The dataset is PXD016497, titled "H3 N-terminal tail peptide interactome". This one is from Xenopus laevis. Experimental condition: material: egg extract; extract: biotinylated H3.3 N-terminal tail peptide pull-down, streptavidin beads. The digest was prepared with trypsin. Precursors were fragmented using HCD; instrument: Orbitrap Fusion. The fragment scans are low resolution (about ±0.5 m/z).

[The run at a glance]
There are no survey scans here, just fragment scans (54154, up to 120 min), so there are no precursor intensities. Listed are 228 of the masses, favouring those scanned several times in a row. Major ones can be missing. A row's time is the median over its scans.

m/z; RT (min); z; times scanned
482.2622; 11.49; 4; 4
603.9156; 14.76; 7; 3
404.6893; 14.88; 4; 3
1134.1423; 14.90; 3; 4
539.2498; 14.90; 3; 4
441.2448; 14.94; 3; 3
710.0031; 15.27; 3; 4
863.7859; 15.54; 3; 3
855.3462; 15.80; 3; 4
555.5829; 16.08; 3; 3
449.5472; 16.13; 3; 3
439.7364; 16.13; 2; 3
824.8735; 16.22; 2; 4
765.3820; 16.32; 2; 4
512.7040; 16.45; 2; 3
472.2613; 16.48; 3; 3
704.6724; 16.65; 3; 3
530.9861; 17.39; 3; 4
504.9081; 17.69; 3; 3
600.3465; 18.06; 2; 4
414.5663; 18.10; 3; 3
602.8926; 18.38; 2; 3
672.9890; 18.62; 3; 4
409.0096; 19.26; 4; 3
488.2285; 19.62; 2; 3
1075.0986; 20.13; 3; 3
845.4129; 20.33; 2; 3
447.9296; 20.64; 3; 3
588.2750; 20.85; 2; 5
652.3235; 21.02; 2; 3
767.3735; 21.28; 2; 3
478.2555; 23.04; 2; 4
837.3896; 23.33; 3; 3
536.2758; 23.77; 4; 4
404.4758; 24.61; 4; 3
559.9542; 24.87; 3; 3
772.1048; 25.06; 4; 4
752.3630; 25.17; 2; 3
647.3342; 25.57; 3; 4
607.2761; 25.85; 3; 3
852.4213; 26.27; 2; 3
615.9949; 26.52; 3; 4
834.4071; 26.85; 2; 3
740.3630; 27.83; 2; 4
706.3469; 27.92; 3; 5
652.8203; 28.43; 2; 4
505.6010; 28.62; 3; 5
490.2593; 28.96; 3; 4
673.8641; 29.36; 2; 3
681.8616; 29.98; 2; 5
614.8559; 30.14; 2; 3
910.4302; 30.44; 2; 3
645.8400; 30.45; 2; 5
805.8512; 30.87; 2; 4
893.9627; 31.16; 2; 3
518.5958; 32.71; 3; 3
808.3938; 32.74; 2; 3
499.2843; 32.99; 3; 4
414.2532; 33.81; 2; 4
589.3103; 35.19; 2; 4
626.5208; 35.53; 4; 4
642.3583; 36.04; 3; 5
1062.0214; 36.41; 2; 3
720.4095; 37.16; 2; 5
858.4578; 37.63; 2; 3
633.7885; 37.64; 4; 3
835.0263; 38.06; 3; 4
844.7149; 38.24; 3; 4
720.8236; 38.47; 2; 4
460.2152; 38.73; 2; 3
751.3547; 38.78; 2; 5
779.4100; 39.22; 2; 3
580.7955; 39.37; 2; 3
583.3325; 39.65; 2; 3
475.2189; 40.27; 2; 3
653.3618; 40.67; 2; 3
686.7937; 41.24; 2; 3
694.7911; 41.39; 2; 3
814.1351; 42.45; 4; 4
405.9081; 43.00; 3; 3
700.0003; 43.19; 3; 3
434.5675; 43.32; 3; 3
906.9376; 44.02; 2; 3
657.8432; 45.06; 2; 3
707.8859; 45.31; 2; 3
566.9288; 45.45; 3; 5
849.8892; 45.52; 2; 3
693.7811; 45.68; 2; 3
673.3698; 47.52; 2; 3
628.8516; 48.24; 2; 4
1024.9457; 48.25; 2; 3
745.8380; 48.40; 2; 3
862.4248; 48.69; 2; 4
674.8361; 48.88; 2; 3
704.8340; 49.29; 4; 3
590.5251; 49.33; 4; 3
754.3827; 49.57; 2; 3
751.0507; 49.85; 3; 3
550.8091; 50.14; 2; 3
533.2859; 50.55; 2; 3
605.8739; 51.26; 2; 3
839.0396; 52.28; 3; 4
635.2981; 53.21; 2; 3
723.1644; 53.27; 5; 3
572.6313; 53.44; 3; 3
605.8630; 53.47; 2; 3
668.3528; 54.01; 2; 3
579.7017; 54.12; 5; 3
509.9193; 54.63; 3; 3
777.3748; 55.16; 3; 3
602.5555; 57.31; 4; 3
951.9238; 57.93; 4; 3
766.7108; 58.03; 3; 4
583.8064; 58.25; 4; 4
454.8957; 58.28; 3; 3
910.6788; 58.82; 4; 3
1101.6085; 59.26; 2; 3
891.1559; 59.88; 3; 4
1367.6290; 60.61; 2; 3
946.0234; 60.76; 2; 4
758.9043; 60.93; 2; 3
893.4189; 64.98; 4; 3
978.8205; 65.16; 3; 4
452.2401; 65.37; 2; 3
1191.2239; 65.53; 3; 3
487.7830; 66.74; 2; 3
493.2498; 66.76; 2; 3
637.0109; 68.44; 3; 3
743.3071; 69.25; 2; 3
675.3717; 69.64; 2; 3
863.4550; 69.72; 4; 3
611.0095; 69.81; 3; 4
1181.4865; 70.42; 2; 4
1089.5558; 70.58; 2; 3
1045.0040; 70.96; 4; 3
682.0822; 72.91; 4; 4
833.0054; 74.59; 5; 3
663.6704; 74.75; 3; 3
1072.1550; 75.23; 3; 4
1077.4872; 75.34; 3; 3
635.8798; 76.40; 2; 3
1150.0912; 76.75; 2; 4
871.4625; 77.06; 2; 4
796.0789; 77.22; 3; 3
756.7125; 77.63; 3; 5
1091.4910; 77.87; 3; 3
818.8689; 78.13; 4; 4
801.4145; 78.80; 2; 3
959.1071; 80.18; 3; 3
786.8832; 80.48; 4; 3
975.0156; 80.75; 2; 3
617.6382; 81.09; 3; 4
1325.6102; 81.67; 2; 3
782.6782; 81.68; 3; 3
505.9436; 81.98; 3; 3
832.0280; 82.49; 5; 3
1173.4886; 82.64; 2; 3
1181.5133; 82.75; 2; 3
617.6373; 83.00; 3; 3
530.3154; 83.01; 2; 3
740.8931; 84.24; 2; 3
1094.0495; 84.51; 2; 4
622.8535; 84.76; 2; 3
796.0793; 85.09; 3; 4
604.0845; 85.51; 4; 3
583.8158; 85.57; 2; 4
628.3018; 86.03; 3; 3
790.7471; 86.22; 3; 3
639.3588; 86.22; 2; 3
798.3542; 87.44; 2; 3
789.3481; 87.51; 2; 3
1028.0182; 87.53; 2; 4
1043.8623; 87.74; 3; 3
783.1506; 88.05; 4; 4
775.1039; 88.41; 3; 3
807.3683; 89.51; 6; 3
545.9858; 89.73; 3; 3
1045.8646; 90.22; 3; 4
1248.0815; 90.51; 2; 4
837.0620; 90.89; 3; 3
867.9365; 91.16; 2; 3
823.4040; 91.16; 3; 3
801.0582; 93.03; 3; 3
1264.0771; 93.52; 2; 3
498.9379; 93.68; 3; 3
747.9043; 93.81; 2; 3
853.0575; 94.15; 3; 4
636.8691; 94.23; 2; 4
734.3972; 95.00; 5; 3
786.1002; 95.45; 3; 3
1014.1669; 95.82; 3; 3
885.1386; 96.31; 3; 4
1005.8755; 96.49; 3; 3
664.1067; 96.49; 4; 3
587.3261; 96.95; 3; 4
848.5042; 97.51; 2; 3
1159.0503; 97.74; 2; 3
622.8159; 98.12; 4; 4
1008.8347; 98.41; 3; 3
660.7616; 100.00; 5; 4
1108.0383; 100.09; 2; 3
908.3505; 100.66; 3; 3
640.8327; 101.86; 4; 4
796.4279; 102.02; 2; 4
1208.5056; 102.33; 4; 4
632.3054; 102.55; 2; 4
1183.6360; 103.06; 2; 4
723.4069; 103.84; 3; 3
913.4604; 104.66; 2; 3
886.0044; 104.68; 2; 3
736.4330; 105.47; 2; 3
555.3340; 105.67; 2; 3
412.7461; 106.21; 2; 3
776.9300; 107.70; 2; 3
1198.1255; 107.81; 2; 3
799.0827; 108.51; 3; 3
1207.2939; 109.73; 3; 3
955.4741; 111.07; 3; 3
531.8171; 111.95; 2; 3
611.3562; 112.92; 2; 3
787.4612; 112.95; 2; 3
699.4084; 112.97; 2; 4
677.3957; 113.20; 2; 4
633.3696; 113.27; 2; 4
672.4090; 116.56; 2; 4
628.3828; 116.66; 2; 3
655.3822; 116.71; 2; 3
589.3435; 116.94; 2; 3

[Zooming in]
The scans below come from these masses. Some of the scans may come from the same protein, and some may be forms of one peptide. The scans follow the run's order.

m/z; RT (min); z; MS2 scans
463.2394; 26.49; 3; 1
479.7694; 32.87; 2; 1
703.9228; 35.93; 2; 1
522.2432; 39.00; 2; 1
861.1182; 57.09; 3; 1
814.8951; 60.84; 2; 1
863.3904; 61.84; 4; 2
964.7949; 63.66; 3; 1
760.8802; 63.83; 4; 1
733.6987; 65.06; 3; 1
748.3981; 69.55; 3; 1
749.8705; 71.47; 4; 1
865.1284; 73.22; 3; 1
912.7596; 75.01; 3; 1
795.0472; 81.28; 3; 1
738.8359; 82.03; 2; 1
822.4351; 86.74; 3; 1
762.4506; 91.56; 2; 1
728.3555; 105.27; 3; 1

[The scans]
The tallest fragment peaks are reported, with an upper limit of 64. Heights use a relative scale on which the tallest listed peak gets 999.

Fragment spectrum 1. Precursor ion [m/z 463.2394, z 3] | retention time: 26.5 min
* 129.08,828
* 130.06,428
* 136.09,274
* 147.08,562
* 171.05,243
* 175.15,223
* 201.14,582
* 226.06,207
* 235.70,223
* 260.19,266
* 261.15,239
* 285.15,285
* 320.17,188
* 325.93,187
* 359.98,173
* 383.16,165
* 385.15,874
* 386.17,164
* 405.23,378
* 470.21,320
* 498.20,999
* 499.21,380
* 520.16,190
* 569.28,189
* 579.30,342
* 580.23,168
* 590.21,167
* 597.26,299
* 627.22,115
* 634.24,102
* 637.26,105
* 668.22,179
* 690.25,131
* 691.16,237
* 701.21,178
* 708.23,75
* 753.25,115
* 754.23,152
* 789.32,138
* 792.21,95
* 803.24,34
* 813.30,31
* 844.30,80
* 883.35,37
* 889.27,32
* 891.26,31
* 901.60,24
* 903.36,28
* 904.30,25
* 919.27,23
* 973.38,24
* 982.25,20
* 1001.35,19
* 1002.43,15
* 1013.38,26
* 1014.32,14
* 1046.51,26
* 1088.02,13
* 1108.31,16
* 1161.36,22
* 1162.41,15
Ion assignments: 147.08: y1, 405.23: y4, 520.16: y5, 634.24: y6, 691.16: y7, 792.21: y8, 889.27: y9, 1002.43: y10, 385.15: b3, 498.20: b4, 753.25: b7, 129.08: y1-H2O, 201.14: a2, 470.21: a4, 386.17: b3 isotope, 499.21: b4 isotope
Candidate: DIRIPTGNDGSNK at M+1
Certainty: 0.99

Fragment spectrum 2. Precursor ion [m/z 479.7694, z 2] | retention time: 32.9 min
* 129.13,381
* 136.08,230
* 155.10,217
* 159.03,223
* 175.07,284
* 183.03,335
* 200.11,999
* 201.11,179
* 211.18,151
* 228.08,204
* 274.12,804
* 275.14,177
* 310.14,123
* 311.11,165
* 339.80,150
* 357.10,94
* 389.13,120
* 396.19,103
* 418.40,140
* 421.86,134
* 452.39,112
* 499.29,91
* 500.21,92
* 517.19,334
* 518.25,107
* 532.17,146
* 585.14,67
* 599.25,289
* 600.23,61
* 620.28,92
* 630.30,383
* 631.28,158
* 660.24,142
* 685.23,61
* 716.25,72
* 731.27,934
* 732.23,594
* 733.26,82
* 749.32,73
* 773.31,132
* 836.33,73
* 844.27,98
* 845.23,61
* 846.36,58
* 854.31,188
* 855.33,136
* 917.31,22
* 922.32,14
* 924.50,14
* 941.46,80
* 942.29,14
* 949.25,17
Ion assignments: 175.07: y1, 274.12: y2, 389.13: y3, 517.19: y4, 630.30: y5, 731.27: y6, 228.08: b2, 685.23: b6, 500.21: y4-NH3, 211.18: b2-NH3, 311.11: b3-H2O, 200.11: a2, 518.25: y4 isotope, 631.28: y5 isotope
Candidate: NLTIQDVR
Certainty: 0.99

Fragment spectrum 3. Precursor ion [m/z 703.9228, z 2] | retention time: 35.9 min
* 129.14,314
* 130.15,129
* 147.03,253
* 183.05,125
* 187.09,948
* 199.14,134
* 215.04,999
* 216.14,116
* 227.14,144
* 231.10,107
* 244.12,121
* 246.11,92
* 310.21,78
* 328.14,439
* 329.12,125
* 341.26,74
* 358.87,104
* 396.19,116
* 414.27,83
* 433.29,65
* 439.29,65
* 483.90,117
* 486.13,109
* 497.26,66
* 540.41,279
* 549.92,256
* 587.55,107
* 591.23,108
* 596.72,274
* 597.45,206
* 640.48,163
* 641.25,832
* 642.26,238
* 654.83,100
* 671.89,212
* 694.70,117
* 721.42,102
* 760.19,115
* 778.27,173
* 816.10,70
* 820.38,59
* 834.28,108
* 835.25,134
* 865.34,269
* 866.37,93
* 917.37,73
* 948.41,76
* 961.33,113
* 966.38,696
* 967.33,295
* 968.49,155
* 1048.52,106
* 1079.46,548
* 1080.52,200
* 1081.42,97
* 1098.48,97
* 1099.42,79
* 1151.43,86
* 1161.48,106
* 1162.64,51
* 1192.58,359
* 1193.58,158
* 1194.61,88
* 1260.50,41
Ion assignments: 147.03: y1, 246.11: y2, 641.25: y6, 778.27: y7, 865.34: y8, 433.29: y8 2+, 966.38: y9, 483.90: y9 2+, 1079.46: y10, 540.41: y10 2+, 1192.58: y11, 596.72: y11 2+, 215.04: b2, 328.14: b3, 1048.52: b10, 1161.48: b11, 1260.50: b12, 341.26: y3-H2O, 948.41: y9-H2O, 310.21: b3-H2O, 187.09: a2, 694.70: precursor-H2O 2+, 642.26: y6 isotope, 866.37: y8 isotope, 967.33: y9 isotope, 1080.52: y10 isotope, 1162.64: b11 isotope, 1193.58: y11 isotope
Candidate: TIIITSHPGQIVK
Certainty: 0.99

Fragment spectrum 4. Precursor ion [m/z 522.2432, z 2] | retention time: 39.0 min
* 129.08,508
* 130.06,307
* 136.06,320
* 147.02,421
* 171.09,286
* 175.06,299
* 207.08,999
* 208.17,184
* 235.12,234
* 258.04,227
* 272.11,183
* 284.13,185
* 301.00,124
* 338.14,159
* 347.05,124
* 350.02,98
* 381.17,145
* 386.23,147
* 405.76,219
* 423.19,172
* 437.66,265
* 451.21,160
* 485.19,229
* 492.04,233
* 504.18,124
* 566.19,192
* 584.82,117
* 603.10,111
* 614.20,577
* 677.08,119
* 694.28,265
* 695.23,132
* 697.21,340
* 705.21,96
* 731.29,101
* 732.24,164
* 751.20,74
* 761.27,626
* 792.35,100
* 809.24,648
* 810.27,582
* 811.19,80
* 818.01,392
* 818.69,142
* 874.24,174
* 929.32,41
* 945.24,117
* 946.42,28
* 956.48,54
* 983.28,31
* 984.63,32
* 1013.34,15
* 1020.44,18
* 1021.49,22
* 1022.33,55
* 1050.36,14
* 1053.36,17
Ion assignments: 175.06: y1, 338.14: y2, 451.21: y3, 566.19: y4, 284.13: y4 2+, 694.28: y5, 809.24: y6, 956.48: y7, 235.12: b2, 350.02: b3, 207.08: a2, 136.06: imm(Y), 695.23: y5 isotope
Candidate: SFDQDLYR
Certainty: 0.99

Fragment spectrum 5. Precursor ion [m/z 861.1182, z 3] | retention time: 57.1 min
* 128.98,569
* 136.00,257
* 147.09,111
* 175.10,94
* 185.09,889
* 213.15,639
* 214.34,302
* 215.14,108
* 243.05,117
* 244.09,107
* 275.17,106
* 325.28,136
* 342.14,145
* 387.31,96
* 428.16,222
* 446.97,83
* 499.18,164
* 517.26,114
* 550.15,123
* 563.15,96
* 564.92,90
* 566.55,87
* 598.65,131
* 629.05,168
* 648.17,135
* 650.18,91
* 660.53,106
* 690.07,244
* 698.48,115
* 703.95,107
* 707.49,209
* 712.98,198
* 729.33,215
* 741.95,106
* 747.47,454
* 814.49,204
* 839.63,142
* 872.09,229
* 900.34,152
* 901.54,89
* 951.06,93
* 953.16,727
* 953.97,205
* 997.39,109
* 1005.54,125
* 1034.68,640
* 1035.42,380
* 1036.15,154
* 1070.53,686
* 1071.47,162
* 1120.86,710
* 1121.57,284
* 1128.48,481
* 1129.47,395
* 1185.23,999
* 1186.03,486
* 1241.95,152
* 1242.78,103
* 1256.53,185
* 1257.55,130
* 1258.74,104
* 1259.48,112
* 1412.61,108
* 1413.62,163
Ion assignments: 147.09: y1, 275.17: y2, 517.26: y4, 729.33: y6, 1128.48: y10, 564.92: y10 2+, 1256.53: y11, 629.05: y11 2+, 1412.61: y13, 953.16: y17 2+, 1034.68: y18 2+, 690.07: y18 3+, 1070.53: y19 2+, 1120.86: y20 2+, 747.47: y20 3+, 1185.23: y21 2+, 1241.95: y22 2+, 213.15: b2, 342.14: b3, 128.98: y1-H2O, 499.18: y4-H2O, 900.34: y8-NH3, 185.09: a2, 136.00: imm(Y), 901.54: y8-NH3 isotope, 1129.47: y10 isotope, 1257.55: y11 isotope
Candidate: VLETAYYDTLGVKPNSTPDELKK
Certainty: 0.99

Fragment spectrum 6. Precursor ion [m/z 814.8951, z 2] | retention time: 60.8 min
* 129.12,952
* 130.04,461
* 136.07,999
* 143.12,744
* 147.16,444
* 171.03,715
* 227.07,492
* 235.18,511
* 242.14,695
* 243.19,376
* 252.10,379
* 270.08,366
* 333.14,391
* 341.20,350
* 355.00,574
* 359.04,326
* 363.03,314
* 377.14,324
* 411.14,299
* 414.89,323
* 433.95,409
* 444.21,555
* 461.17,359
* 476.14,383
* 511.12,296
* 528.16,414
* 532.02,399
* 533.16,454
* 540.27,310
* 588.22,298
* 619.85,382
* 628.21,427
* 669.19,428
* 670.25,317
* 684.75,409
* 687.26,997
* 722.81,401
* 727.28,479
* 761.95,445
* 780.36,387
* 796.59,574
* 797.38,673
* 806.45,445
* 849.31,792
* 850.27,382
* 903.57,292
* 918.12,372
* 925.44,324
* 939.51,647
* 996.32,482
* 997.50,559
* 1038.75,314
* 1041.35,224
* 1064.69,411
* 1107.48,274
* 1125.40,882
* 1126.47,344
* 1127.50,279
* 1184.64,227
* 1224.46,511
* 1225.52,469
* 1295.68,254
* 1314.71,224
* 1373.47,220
Ion assignments: 147.16: y1, 461.17: y4, 849.31: y8, 996.32: y9, 1125.40: y10, 1224.46: y11, 171.03: b2, 242.14: b3, 780.36: b7, 1107.48: y10-H2O, 143.12: a2, 136.07: imm(Y), 850.27: y8 isotope, 1126.47: y10 isotope, 1225.52: y11 isotope
Candidate: GIAYVEFSTEAEANK
Certainty: 0.99

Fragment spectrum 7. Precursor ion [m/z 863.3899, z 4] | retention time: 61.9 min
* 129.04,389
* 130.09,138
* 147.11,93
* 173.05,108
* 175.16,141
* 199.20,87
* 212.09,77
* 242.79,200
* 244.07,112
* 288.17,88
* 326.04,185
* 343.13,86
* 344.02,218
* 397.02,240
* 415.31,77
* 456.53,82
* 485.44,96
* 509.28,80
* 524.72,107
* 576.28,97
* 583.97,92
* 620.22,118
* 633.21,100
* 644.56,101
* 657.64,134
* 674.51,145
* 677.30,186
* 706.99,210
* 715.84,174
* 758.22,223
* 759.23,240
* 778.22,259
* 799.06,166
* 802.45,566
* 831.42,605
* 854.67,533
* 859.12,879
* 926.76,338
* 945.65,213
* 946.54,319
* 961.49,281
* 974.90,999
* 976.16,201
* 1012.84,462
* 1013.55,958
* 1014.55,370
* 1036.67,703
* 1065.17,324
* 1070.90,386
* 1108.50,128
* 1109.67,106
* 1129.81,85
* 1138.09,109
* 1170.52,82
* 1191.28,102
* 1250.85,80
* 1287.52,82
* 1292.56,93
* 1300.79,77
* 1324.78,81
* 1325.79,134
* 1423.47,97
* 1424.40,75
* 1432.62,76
Ion assignments: 175.16: y1, 620.22: y6, 961.49: y9, 1191.28: y11, 674.51: y12 2+, 926.76: y24 3+, 1432.62: y25 2+, 1012.84: y27 3+, 1036.67: y28 3+, 344.02: b3, 415.31: b4, 1423.47: b13, 831.42: b15 2+, 326.04: b3-H2O, 397.02: b4-H2O, 802.45: b8 or y21 3+, 859.12: precursor-H2O 4+, 1424.40: b13 isotope
Candidate: (ac)-AETADGSKEDMMDHTSQQVRDDVEISSTAVR
Certainty: 0.99

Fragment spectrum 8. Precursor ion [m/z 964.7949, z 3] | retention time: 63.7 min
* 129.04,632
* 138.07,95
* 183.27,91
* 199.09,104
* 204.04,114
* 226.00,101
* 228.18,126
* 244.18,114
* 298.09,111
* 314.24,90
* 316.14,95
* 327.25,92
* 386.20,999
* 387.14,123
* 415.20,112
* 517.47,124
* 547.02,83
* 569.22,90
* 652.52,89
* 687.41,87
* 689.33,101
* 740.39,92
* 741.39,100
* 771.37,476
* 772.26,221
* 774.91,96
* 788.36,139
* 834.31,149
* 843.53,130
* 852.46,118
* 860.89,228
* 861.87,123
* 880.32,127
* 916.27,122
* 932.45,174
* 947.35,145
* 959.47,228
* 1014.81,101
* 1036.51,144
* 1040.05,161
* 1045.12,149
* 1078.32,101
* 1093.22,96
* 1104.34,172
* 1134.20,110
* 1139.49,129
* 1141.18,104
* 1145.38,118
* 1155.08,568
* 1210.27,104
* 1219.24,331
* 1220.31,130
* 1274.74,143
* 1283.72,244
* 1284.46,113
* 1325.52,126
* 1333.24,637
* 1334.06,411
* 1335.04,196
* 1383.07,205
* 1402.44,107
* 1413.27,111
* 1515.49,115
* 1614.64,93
Ion assignments: 771.37: y6, 386.20: y6 2+, 517.47: y8 2+, 788.36: y13 2+, 1104.34: y18 2+, 1219.24: y20 2+, 1283.72: y21 2+, 1333.24: y22 2+, 1383.07: y23 2+, 228.18: b2, 327.25: b3, 314.24: y2-NH3, 1210.27: y20-H2O 2+, 1274.74: y21-H2O 2+, 916.27: y15 2+ or y23-H2O 3+, 772.26: y6 isotope
Candidate: KVVEETEDMEQAELIDFDPSQQRR
Certainty: 0.90

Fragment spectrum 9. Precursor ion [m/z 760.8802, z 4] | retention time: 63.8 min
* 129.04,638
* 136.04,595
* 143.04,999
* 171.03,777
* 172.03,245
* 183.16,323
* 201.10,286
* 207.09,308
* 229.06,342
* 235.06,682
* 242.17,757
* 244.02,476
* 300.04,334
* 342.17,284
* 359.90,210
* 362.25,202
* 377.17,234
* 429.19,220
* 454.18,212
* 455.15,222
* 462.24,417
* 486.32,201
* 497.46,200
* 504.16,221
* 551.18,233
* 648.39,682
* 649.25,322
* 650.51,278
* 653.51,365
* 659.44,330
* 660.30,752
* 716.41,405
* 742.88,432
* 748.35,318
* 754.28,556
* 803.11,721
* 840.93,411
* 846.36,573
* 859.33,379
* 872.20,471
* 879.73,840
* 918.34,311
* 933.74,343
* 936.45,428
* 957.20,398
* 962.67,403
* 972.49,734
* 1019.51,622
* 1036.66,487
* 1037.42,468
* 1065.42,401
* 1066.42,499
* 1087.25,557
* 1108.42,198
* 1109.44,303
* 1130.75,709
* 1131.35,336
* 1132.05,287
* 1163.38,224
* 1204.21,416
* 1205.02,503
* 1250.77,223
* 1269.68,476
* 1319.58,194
Ion assignments: 859.33: y8, 872.20: y16 2+, 936.45: y17 2+, 972.49: y18 2+, 648.39: y18 3+, 1036.66: y19 2+, 1087.25: y20 2+, 1130.75: y21 2+, 754.28: y21 3+, 1204.21: y22 2+, 846.36: y23 3+, 933.74: y25 3+, 957.20: y26 3+, 171.03: b2, 242.17: b3, 504.16: b5, 962.67: b18 2+, 486.32: b5-H2O, 143.04: a2, 377.17: a4, 136.04: imm(Y)
Candidate: GIAYVEFSTEAEANKALEEKQGAEIEGR at M+1
Certainty: 0.90

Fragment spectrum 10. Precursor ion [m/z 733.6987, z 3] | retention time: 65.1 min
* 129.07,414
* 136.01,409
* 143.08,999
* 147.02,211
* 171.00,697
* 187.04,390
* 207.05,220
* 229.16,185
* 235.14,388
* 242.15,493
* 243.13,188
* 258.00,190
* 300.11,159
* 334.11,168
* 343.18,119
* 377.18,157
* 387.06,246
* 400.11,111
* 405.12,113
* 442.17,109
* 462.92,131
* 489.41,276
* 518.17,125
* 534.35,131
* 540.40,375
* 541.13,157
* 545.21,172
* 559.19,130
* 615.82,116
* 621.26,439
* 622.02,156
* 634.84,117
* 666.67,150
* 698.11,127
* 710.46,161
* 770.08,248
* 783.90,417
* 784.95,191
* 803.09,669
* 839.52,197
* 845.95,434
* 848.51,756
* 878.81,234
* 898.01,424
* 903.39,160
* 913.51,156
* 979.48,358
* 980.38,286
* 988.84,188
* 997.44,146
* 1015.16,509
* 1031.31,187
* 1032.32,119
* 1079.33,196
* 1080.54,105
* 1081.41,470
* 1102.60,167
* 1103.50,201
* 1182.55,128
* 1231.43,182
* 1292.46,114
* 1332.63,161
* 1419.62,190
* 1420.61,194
Relative to scan 6, this peptide measures about 570.30 Da heavier. Recurring here: scan 6's b2, b3 and y1. Shifted by that mass: that scan's y4 to 1031.31 (y9 here), y8 to 1419.62 (y13 here).
Ion assignments: 147.02: y1, 518.17: y4, 1031.31: y9, 1102.60: y10, 1231.43: y11, 1332.63: y12, 666.67: y12 2+, 1419.62: y13, 710.46: y13 2+, 783.90: y14 2+, 848.51: y15 2+, 979.48: y17 2+, 1015.16: y18 2+, 171.00: b2, 242.15: b3, 129.07: y1-H2O, 258.00: y2-H2O, 540.40: b10-H2O 2+, 143.08: a2, 377.18: a4, 387.06: b4-H2O or y3-H2O, 405.12: y3 or b4, 898.01: y16 2+ or b17 2+, 136.01: imm(Y), 1032.32: y9 isotope, 1420.61: y13 isotope
Candidate: GIAYVEFSTEAEANKALEEK
Certainty: 0.99

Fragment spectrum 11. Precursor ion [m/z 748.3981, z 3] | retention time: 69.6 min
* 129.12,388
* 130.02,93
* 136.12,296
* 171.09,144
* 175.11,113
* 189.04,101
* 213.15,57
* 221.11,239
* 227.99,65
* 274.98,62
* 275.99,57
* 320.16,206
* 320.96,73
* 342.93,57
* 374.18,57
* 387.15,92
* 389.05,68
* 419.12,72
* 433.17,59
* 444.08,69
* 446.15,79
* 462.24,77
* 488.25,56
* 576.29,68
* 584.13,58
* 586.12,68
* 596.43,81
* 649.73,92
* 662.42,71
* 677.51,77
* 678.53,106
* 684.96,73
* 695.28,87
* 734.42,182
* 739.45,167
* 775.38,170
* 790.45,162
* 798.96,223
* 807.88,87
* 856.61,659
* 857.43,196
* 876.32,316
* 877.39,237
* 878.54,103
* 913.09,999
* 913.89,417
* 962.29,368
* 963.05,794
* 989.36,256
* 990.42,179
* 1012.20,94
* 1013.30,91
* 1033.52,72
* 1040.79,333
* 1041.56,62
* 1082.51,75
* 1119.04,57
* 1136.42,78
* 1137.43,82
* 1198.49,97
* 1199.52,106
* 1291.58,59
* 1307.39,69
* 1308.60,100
Ion assignments: nothing assigned
Candidate: no reliable match

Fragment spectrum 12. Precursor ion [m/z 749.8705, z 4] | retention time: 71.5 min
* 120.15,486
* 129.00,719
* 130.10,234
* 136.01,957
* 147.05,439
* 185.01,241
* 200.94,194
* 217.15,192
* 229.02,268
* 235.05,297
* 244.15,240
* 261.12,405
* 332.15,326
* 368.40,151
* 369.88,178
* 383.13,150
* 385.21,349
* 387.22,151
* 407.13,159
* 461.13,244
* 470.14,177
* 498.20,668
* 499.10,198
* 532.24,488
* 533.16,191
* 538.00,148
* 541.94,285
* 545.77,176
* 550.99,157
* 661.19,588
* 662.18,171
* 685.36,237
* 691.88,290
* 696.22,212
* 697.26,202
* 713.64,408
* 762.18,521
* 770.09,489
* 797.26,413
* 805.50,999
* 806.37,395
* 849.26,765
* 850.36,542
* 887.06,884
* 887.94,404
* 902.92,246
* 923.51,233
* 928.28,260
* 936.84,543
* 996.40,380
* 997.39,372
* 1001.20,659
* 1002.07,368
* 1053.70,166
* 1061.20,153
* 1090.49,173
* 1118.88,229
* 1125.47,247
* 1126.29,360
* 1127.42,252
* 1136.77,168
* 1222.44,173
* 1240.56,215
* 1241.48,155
Against scan 6, this peptide measures about 1367.68 Da heavier. Shared peaks include that scan's y1, y4, y8, y9 and y10.
Ion assignments: 147.05: y1, 261.12: y2, 332.15: y3, 461.13: y4, 532.24: y5, 661.19: y6, 762.18: y7, 849.26: y8, 996.40: y9, 1125.47: y10, 923.51: y26 3+, 229.02: b2, 385.21: b3, 498.20: b4, 696.22: b6, 1240.56: b12, 713.64: b14 2+, 770.09: b15 2+, 805.50: b16 2+, 887.06: b17 2+, 936.84: b18 2+, 1001.20: b19 2+, 129.00: y1-H2O, 244.15: y2-NH3, 1222.44: b12-H2O, 120.15: imm(F), 136.01: imm(Y), 499.10: b4 isotope, 533.16: y5 isotope, 662.18: y6 isotope, 1241.48: b12 isotope
Candidate: DIRIPTGNDGSNKGIAYVEFSTEAEANK
Certainty: 0.99

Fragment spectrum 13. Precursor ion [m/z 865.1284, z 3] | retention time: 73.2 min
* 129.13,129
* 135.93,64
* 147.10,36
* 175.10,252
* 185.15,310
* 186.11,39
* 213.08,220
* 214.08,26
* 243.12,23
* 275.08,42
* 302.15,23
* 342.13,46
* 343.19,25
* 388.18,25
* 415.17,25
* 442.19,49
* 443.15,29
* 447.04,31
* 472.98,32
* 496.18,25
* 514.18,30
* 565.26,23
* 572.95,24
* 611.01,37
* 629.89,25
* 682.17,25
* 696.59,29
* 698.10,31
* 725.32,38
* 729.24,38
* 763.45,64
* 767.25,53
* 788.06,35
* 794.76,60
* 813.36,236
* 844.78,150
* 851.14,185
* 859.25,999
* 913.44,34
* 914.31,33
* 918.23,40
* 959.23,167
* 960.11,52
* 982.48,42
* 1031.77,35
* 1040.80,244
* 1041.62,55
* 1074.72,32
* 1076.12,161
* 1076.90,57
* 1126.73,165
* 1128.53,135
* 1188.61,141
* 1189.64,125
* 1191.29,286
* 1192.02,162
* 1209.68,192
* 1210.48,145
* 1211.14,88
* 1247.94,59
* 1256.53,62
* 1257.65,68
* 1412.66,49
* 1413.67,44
Ion assignments: 147.10: y1, 275.08: y2, 388.18: y3, 729.24: y6, 1128.53: y10, 1256.53: y11, 1412.66: y13, 763.45: y14 2+, 959.23: y17 2+, 1040.80: y18 2+, 1076.12: y19 2+, 1126.73: y20 2+, 1191.29: y21 2+, 1247.94: y22 2+, 213.08: b2, 342.13: b3, 514.18: b5, 129.13: y1-H2O, 813.36: y7-NH3, 496.18: b5-H2O, 185.15: a2, 859.25: precursor-H2O 3+, 135.93: imm(Y), 1413.67: y13 isotope
Candidate: VLETAYYDILGVKPNSTPDELKK
Certainty: 0.99

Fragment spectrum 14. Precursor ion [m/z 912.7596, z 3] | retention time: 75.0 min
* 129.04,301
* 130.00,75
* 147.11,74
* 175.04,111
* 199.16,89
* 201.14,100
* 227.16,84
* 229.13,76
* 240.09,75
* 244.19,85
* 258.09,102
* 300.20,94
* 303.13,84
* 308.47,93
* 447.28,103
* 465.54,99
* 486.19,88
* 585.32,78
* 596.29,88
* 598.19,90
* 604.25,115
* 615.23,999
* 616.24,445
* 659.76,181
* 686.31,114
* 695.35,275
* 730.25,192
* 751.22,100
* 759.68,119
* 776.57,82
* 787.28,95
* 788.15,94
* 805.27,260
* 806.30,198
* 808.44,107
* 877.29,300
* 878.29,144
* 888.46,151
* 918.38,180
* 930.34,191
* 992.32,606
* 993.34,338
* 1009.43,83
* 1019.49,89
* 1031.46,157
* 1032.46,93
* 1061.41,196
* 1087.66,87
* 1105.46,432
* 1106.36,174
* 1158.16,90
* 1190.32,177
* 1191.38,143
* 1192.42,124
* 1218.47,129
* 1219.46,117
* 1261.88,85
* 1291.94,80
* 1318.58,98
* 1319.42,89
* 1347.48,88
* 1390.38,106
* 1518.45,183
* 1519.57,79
Ion assignments: 175.04: y1, 303.13: y2, 615.23: y5, 730.25: y6, 877.29: y7, 992.32: y8, 1105.46: y9, 1218.47: y10, 1347.48: y11, 229.13: b4 2+, 585.32: b5, 686.31: b6, 465.54: b8 2+, 1190.32: b10, 1318.58: b11, 659.76: b11 2+, 695.35: b12 2+, 1518.45: b13, 759.68: b13 2+, 598.19: y5-NH3, 787.28: a7, 751.22: b13-NH3 2+ or b13-H2O 2+, 930.34: b8 or b16 2+, 1061.41: b9 or b18 2+, 616.24: y5 isotope, 878.29: y7 isotope, 993.34: y8 isotope, 1106.36: y9 isotope, 1191.38: b10 isotope, 1219.46: y10 isotope, 1319.42: b11 isotope, 1519.57: b13 isotope
Candidate: KVVEETEDMEQAELIDFDPSQQR
Certainty: 0.99

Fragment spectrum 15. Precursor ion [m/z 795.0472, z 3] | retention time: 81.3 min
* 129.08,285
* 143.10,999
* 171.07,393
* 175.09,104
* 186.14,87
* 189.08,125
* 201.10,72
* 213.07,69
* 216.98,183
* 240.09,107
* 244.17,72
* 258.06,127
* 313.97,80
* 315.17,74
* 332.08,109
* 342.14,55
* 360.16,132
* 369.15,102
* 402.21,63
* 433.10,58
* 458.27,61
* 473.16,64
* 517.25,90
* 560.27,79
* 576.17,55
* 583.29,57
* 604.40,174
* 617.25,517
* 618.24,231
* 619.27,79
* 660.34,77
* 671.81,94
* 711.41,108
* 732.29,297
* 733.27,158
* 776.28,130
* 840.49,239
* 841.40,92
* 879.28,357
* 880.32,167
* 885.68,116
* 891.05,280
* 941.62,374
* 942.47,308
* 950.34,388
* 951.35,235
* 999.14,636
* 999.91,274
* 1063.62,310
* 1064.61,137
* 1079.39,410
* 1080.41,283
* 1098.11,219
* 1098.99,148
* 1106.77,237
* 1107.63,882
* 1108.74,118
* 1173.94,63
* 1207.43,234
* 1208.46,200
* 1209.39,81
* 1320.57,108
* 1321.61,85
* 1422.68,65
Ion assignments: 175.09: y1, 360.16: y3, 473.16: y4, 560.27: y5, 617.25: y6, 732.29: y7, 879.28: y8, 950.34: y9, 1079.39: y10, 1207.43: y11, 604.40: y11 2+, 1320.57: y12, 711.41: y13 2+, 840.49: y15 2+, 891.05: y16 2+, 941.62: y17 2+, 999.14: y18 2+, 1063.62: y19 2+, 1106.77: y20 2+, 171.07: b2, 258.06: b3, 342.14: y3-H2O, 1098.11: y20-H2O 2+, 240.09: b3-H2O, 369.15: b4-H2O, 143.10: a2, 776.28: y14 2+ or y21 3+, 618.24: y6 isotope, 733.27: y7 isotope, 880.32: y8 isotope, 951.35: y9 isotope, 1080.41: y10 isotope, 1208.46: y11 isotope, 1321.61: y12 isotope
Candidate: GLSEDTTEETLKEAFDGSINAR
Certainty: 0.99

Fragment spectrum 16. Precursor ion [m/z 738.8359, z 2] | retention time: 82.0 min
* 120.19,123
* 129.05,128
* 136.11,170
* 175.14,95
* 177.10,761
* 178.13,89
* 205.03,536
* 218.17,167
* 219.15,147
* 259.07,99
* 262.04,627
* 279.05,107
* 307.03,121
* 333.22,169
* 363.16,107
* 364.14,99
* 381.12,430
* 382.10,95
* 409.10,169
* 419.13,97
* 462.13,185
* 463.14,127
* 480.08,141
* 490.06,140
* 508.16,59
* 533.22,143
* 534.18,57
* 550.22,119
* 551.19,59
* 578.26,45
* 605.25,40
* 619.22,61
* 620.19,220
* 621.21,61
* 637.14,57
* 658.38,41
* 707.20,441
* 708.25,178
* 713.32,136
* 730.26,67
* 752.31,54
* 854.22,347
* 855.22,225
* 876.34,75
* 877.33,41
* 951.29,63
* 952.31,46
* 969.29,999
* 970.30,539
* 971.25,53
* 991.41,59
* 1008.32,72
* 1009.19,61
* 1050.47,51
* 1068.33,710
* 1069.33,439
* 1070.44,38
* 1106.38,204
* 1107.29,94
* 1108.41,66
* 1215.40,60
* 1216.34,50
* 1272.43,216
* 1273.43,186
Ion assignments: 218.17: y2, 333.22: y3, 462.13: y4, 533.22: y5, 620.19: y6, 707.20: y7, 854.22: y8, 969.29: y9, 1068.33: y10, 1215.40: y11, 1272.43: y12, 205.03: b2, 262.04: b3, 409.10: b4, 508.16: b5, 129.05: y1-H2O, 951.29: y9-H2O, 1050.47: y10-H2O, 490.06: b5-H2O, 605.25: b6-H2O, 752.31: b7-H2O, 177.10: a2, 381.12: a4, 480.08: a5, 120.19: imm(F), 534.18: y5 isotope, 621.21: y6 isotope, 708.25: y7 isotope, 855.22: y8 isotope, 970.30: y9 isotope, 1069.33: y10 isotope, 1216.34: y11 isotope, 1273.43: y12 isotope
Candidate: GFGFVDFSSAEDAK
Certainty: 0.99

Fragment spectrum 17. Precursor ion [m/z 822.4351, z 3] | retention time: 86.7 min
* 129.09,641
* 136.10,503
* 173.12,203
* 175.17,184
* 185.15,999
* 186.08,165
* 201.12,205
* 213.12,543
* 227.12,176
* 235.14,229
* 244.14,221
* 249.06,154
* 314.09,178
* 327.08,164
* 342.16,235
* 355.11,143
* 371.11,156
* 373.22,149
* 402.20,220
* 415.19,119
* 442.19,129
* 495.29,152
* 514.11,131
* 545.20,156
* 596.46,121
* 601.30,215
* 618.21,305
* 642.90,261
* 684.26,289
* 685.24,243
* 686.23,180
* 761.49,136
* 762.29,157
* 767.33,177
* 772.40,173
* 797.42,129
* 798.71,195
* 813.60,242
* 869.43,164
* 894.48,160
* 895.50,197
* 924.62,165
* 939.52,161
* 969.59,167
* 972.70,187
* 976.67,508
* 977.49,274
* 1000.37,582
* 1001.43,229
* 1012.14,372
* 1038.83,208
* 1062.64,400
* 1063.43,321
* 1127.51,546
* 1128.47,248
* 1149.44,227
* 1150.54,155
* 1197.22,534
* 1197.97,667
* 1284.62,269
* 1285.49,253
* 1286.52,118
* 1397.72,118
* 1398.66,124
Relative to scan 13, this peptide measures about 128.08 Da lighter. Shared peaks include that scan's b2, b3 and b5. Moved by the same mass, divided by the ion's charge: scan 13's y6 to 601.30 (y5 here), y10 to 1000.37 (y9 here), y13 to 1284.62 (y12 here), y18 2+ to 976.67 (y17 2+ here), y19 2+ to 1012.14 (y18 2+ here).
Ion assignments: 601.30: y5, 1000.37: y9, 1284.62: y12, 642.90: y12 2+, 1397.72: y13, 813.60: y15 2+, 976.67: y17 2+, 1012.14: y18 2+, 1062.64: y19 2+, 1127.51: y20 2+, 213.12: b2, 342.16: b3, 514.11: b5, 1038.83: b19 2+, 129.09: y1-H2O, 684.26: y6-H2O, 972.70: b18-H2O 2+, 185.15: a2, 314.09: a3, 415.19: a4, 136.10: imm(Y), 1001.43: y9 isotope, 1285.49: y12 isotope, 1398.66: y13 isotope
Candidate: VLETAYYDILGVKPNSTPDELK
Certainty: 0.99

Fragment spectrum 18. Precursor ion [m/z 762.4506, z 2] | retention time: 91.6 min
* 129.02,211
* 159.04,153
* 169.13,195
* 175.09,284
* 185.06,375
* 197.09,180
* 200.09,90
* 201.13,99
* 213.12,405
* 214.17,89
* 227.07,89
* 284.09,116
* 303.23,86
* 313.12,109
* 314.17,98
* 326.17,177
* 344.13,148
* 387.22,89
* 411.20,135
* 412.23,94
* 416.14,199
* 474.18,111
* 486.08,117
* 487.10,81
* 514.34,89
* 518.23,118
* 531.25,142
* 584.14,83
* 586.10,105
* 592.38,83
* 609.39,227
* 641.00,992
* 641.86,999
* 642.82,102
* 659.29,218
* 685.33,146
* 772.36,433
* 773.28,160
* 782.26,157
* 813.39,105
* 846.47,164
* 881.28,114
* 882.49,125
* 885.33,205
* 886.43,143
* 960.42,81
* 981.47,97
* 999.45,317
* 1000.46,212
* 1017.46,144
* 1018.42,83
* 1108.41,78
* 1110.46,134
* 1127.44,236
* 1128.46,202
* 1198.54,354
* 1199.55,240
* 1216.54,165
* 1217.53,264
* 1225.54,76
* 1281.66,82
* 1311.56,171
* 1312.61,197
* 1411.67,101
Ion assignments: 175.09: y1, 416.14: y3, 531.25: y4, 659.29: y5, 772.36: y6, 885.33: y7, 999.45: y8, 1127.44: y9, 1198.54: y10, 1311.56: y11, 213.12: b2, 326.17: b3, 1108.41: b10, 981.47: y8-H2O, 1110.46: y9-NH3, 185.06: a2, 773.28: y6 isotope, 886.43: y7 isotope, 1000.46: y8 isotope, 1128.46: y9 isotope, 1199.55: y10 isotope
Candidate: LVLAQNILQDIQR
Certainty: 0.99

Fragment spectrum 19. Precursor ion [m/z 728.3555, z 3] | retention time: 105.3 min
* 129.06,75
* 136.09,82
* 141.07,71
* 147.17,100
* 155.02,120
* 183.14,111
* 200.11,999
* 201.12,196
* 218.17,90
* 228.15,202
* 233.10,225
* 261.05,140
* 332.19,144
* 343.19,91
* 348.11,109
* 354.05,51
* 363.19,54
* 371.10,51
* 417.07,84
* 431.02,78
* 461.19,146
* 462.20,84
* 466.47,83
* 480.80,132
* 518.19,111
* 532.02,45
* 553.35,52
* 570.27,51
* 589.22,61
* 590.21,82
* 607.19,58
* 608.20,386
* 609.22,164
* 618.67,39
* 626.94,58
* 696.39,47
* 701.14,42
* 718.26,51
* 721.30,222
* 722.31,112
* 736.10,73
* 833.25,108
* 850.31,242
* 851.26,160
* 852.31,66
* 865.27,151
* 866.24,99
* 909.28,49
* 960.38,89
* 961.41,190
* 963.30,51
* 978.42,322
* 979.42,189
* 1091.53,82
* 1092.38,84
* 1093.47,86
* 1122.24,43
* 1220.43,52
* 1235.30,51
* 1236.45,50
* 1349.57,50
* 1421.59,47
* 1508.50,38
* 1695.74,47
Ion assignments: 147.17: y1, 218.17: y2, 332.19: y3, 461.19: y4, 608.20: y5, 721.30: y6, 850.31: y7, 978.42: y8, 1091.53: y9, 1220.43: y10, 1349.57: y11, 1695.74: y15, 228.15: b2, 963.30: b9, 1092.38: b10, 129.06: y1-H2O, 590.21: y5-H2O, 833.25: y7-NH3, 960.38: y8-H2O, 961.41: y8-NH3, 200.11: a2 or y2-H2O, 136.09: imm(Y), 609.22: y5 isotope, 722.31: y6 isotope, 851.26: y7 isotope, 979.42: y8 isotope
Candidate: NIPYSTSAEELQEIFENAK
Certainty: 0.99

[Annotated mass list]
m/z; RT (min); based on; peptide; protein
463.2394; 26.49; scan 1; DIRIPTGNDGSNK at M+1; ncl.S
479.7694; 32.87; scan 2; NLTIQDVR; ncl.S
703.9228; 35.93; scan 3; TIIITSHPGQIVK; dnaja1.L
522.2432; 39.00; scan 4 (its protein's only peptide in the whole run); SFDQDLYR; mcm4-a (rests on one peptide)
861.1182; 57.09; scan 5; VLETAYYDTLGVKPNSTPDELKK; a variant or close relative of dnaja1.L
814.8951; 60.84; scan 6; GIAYVEFSTEAEANK; ncl.S
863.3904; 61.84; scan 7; (ac)-AETADGSKEDMMDHTSQQVRDDVEISSTAVR; sf3b2.L
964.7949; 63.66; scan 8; KVVEETEDMEQAELIDFDPSQQRR; dnaja1.L
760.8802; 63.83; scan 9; GIAYVEFSTEAEANKALEEKQGAEIEGR at M+1; ncl.S
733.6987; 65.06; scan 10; GIAYVEFSTEAEANKALEEK; ncl.S
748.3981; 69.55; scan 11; unknown; -
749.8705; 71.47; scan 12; DIRIPTGNDGSNKGIAYVEFSTEAEANK; ncl.S
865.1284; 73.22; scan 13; VLETAYYDILGVKPNSTPDELKK; dnaja1.L
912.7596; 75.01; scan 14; KVVEETEDMEQAELIDFDPSQQR; dnaja1.L
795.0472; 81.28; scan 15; GLSEDTTEETLKEAFDGSINAR; ncl.S
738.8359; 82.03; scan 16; GFGFVDFSSAEDAK; ncl.S
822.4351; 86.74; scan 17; VLETAYYDILGVKPNSTPDELK; dnaja1.L
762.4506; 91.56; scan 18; LVLAQNILQDIQR; Bag6-b
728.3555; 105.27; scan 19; NIPYSTSAEELQEIFENAK; ncl.S

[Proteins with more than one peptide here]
- Scans 1, 2, 6, 9, 10, 12, 15, 16 and 19: 9 peptides of Nucleolin (ncl.S, Q06459). These scans cover residues 312-319, 382-441, 560-581 and 593-606 of its 705 residues.
- Scans 3, 5, 8, 13, 14 and 17: 6 peptides of DnaJ homolog subfamily A member 1 (dnaja1.L, Q8AVG6) or of its close relatives.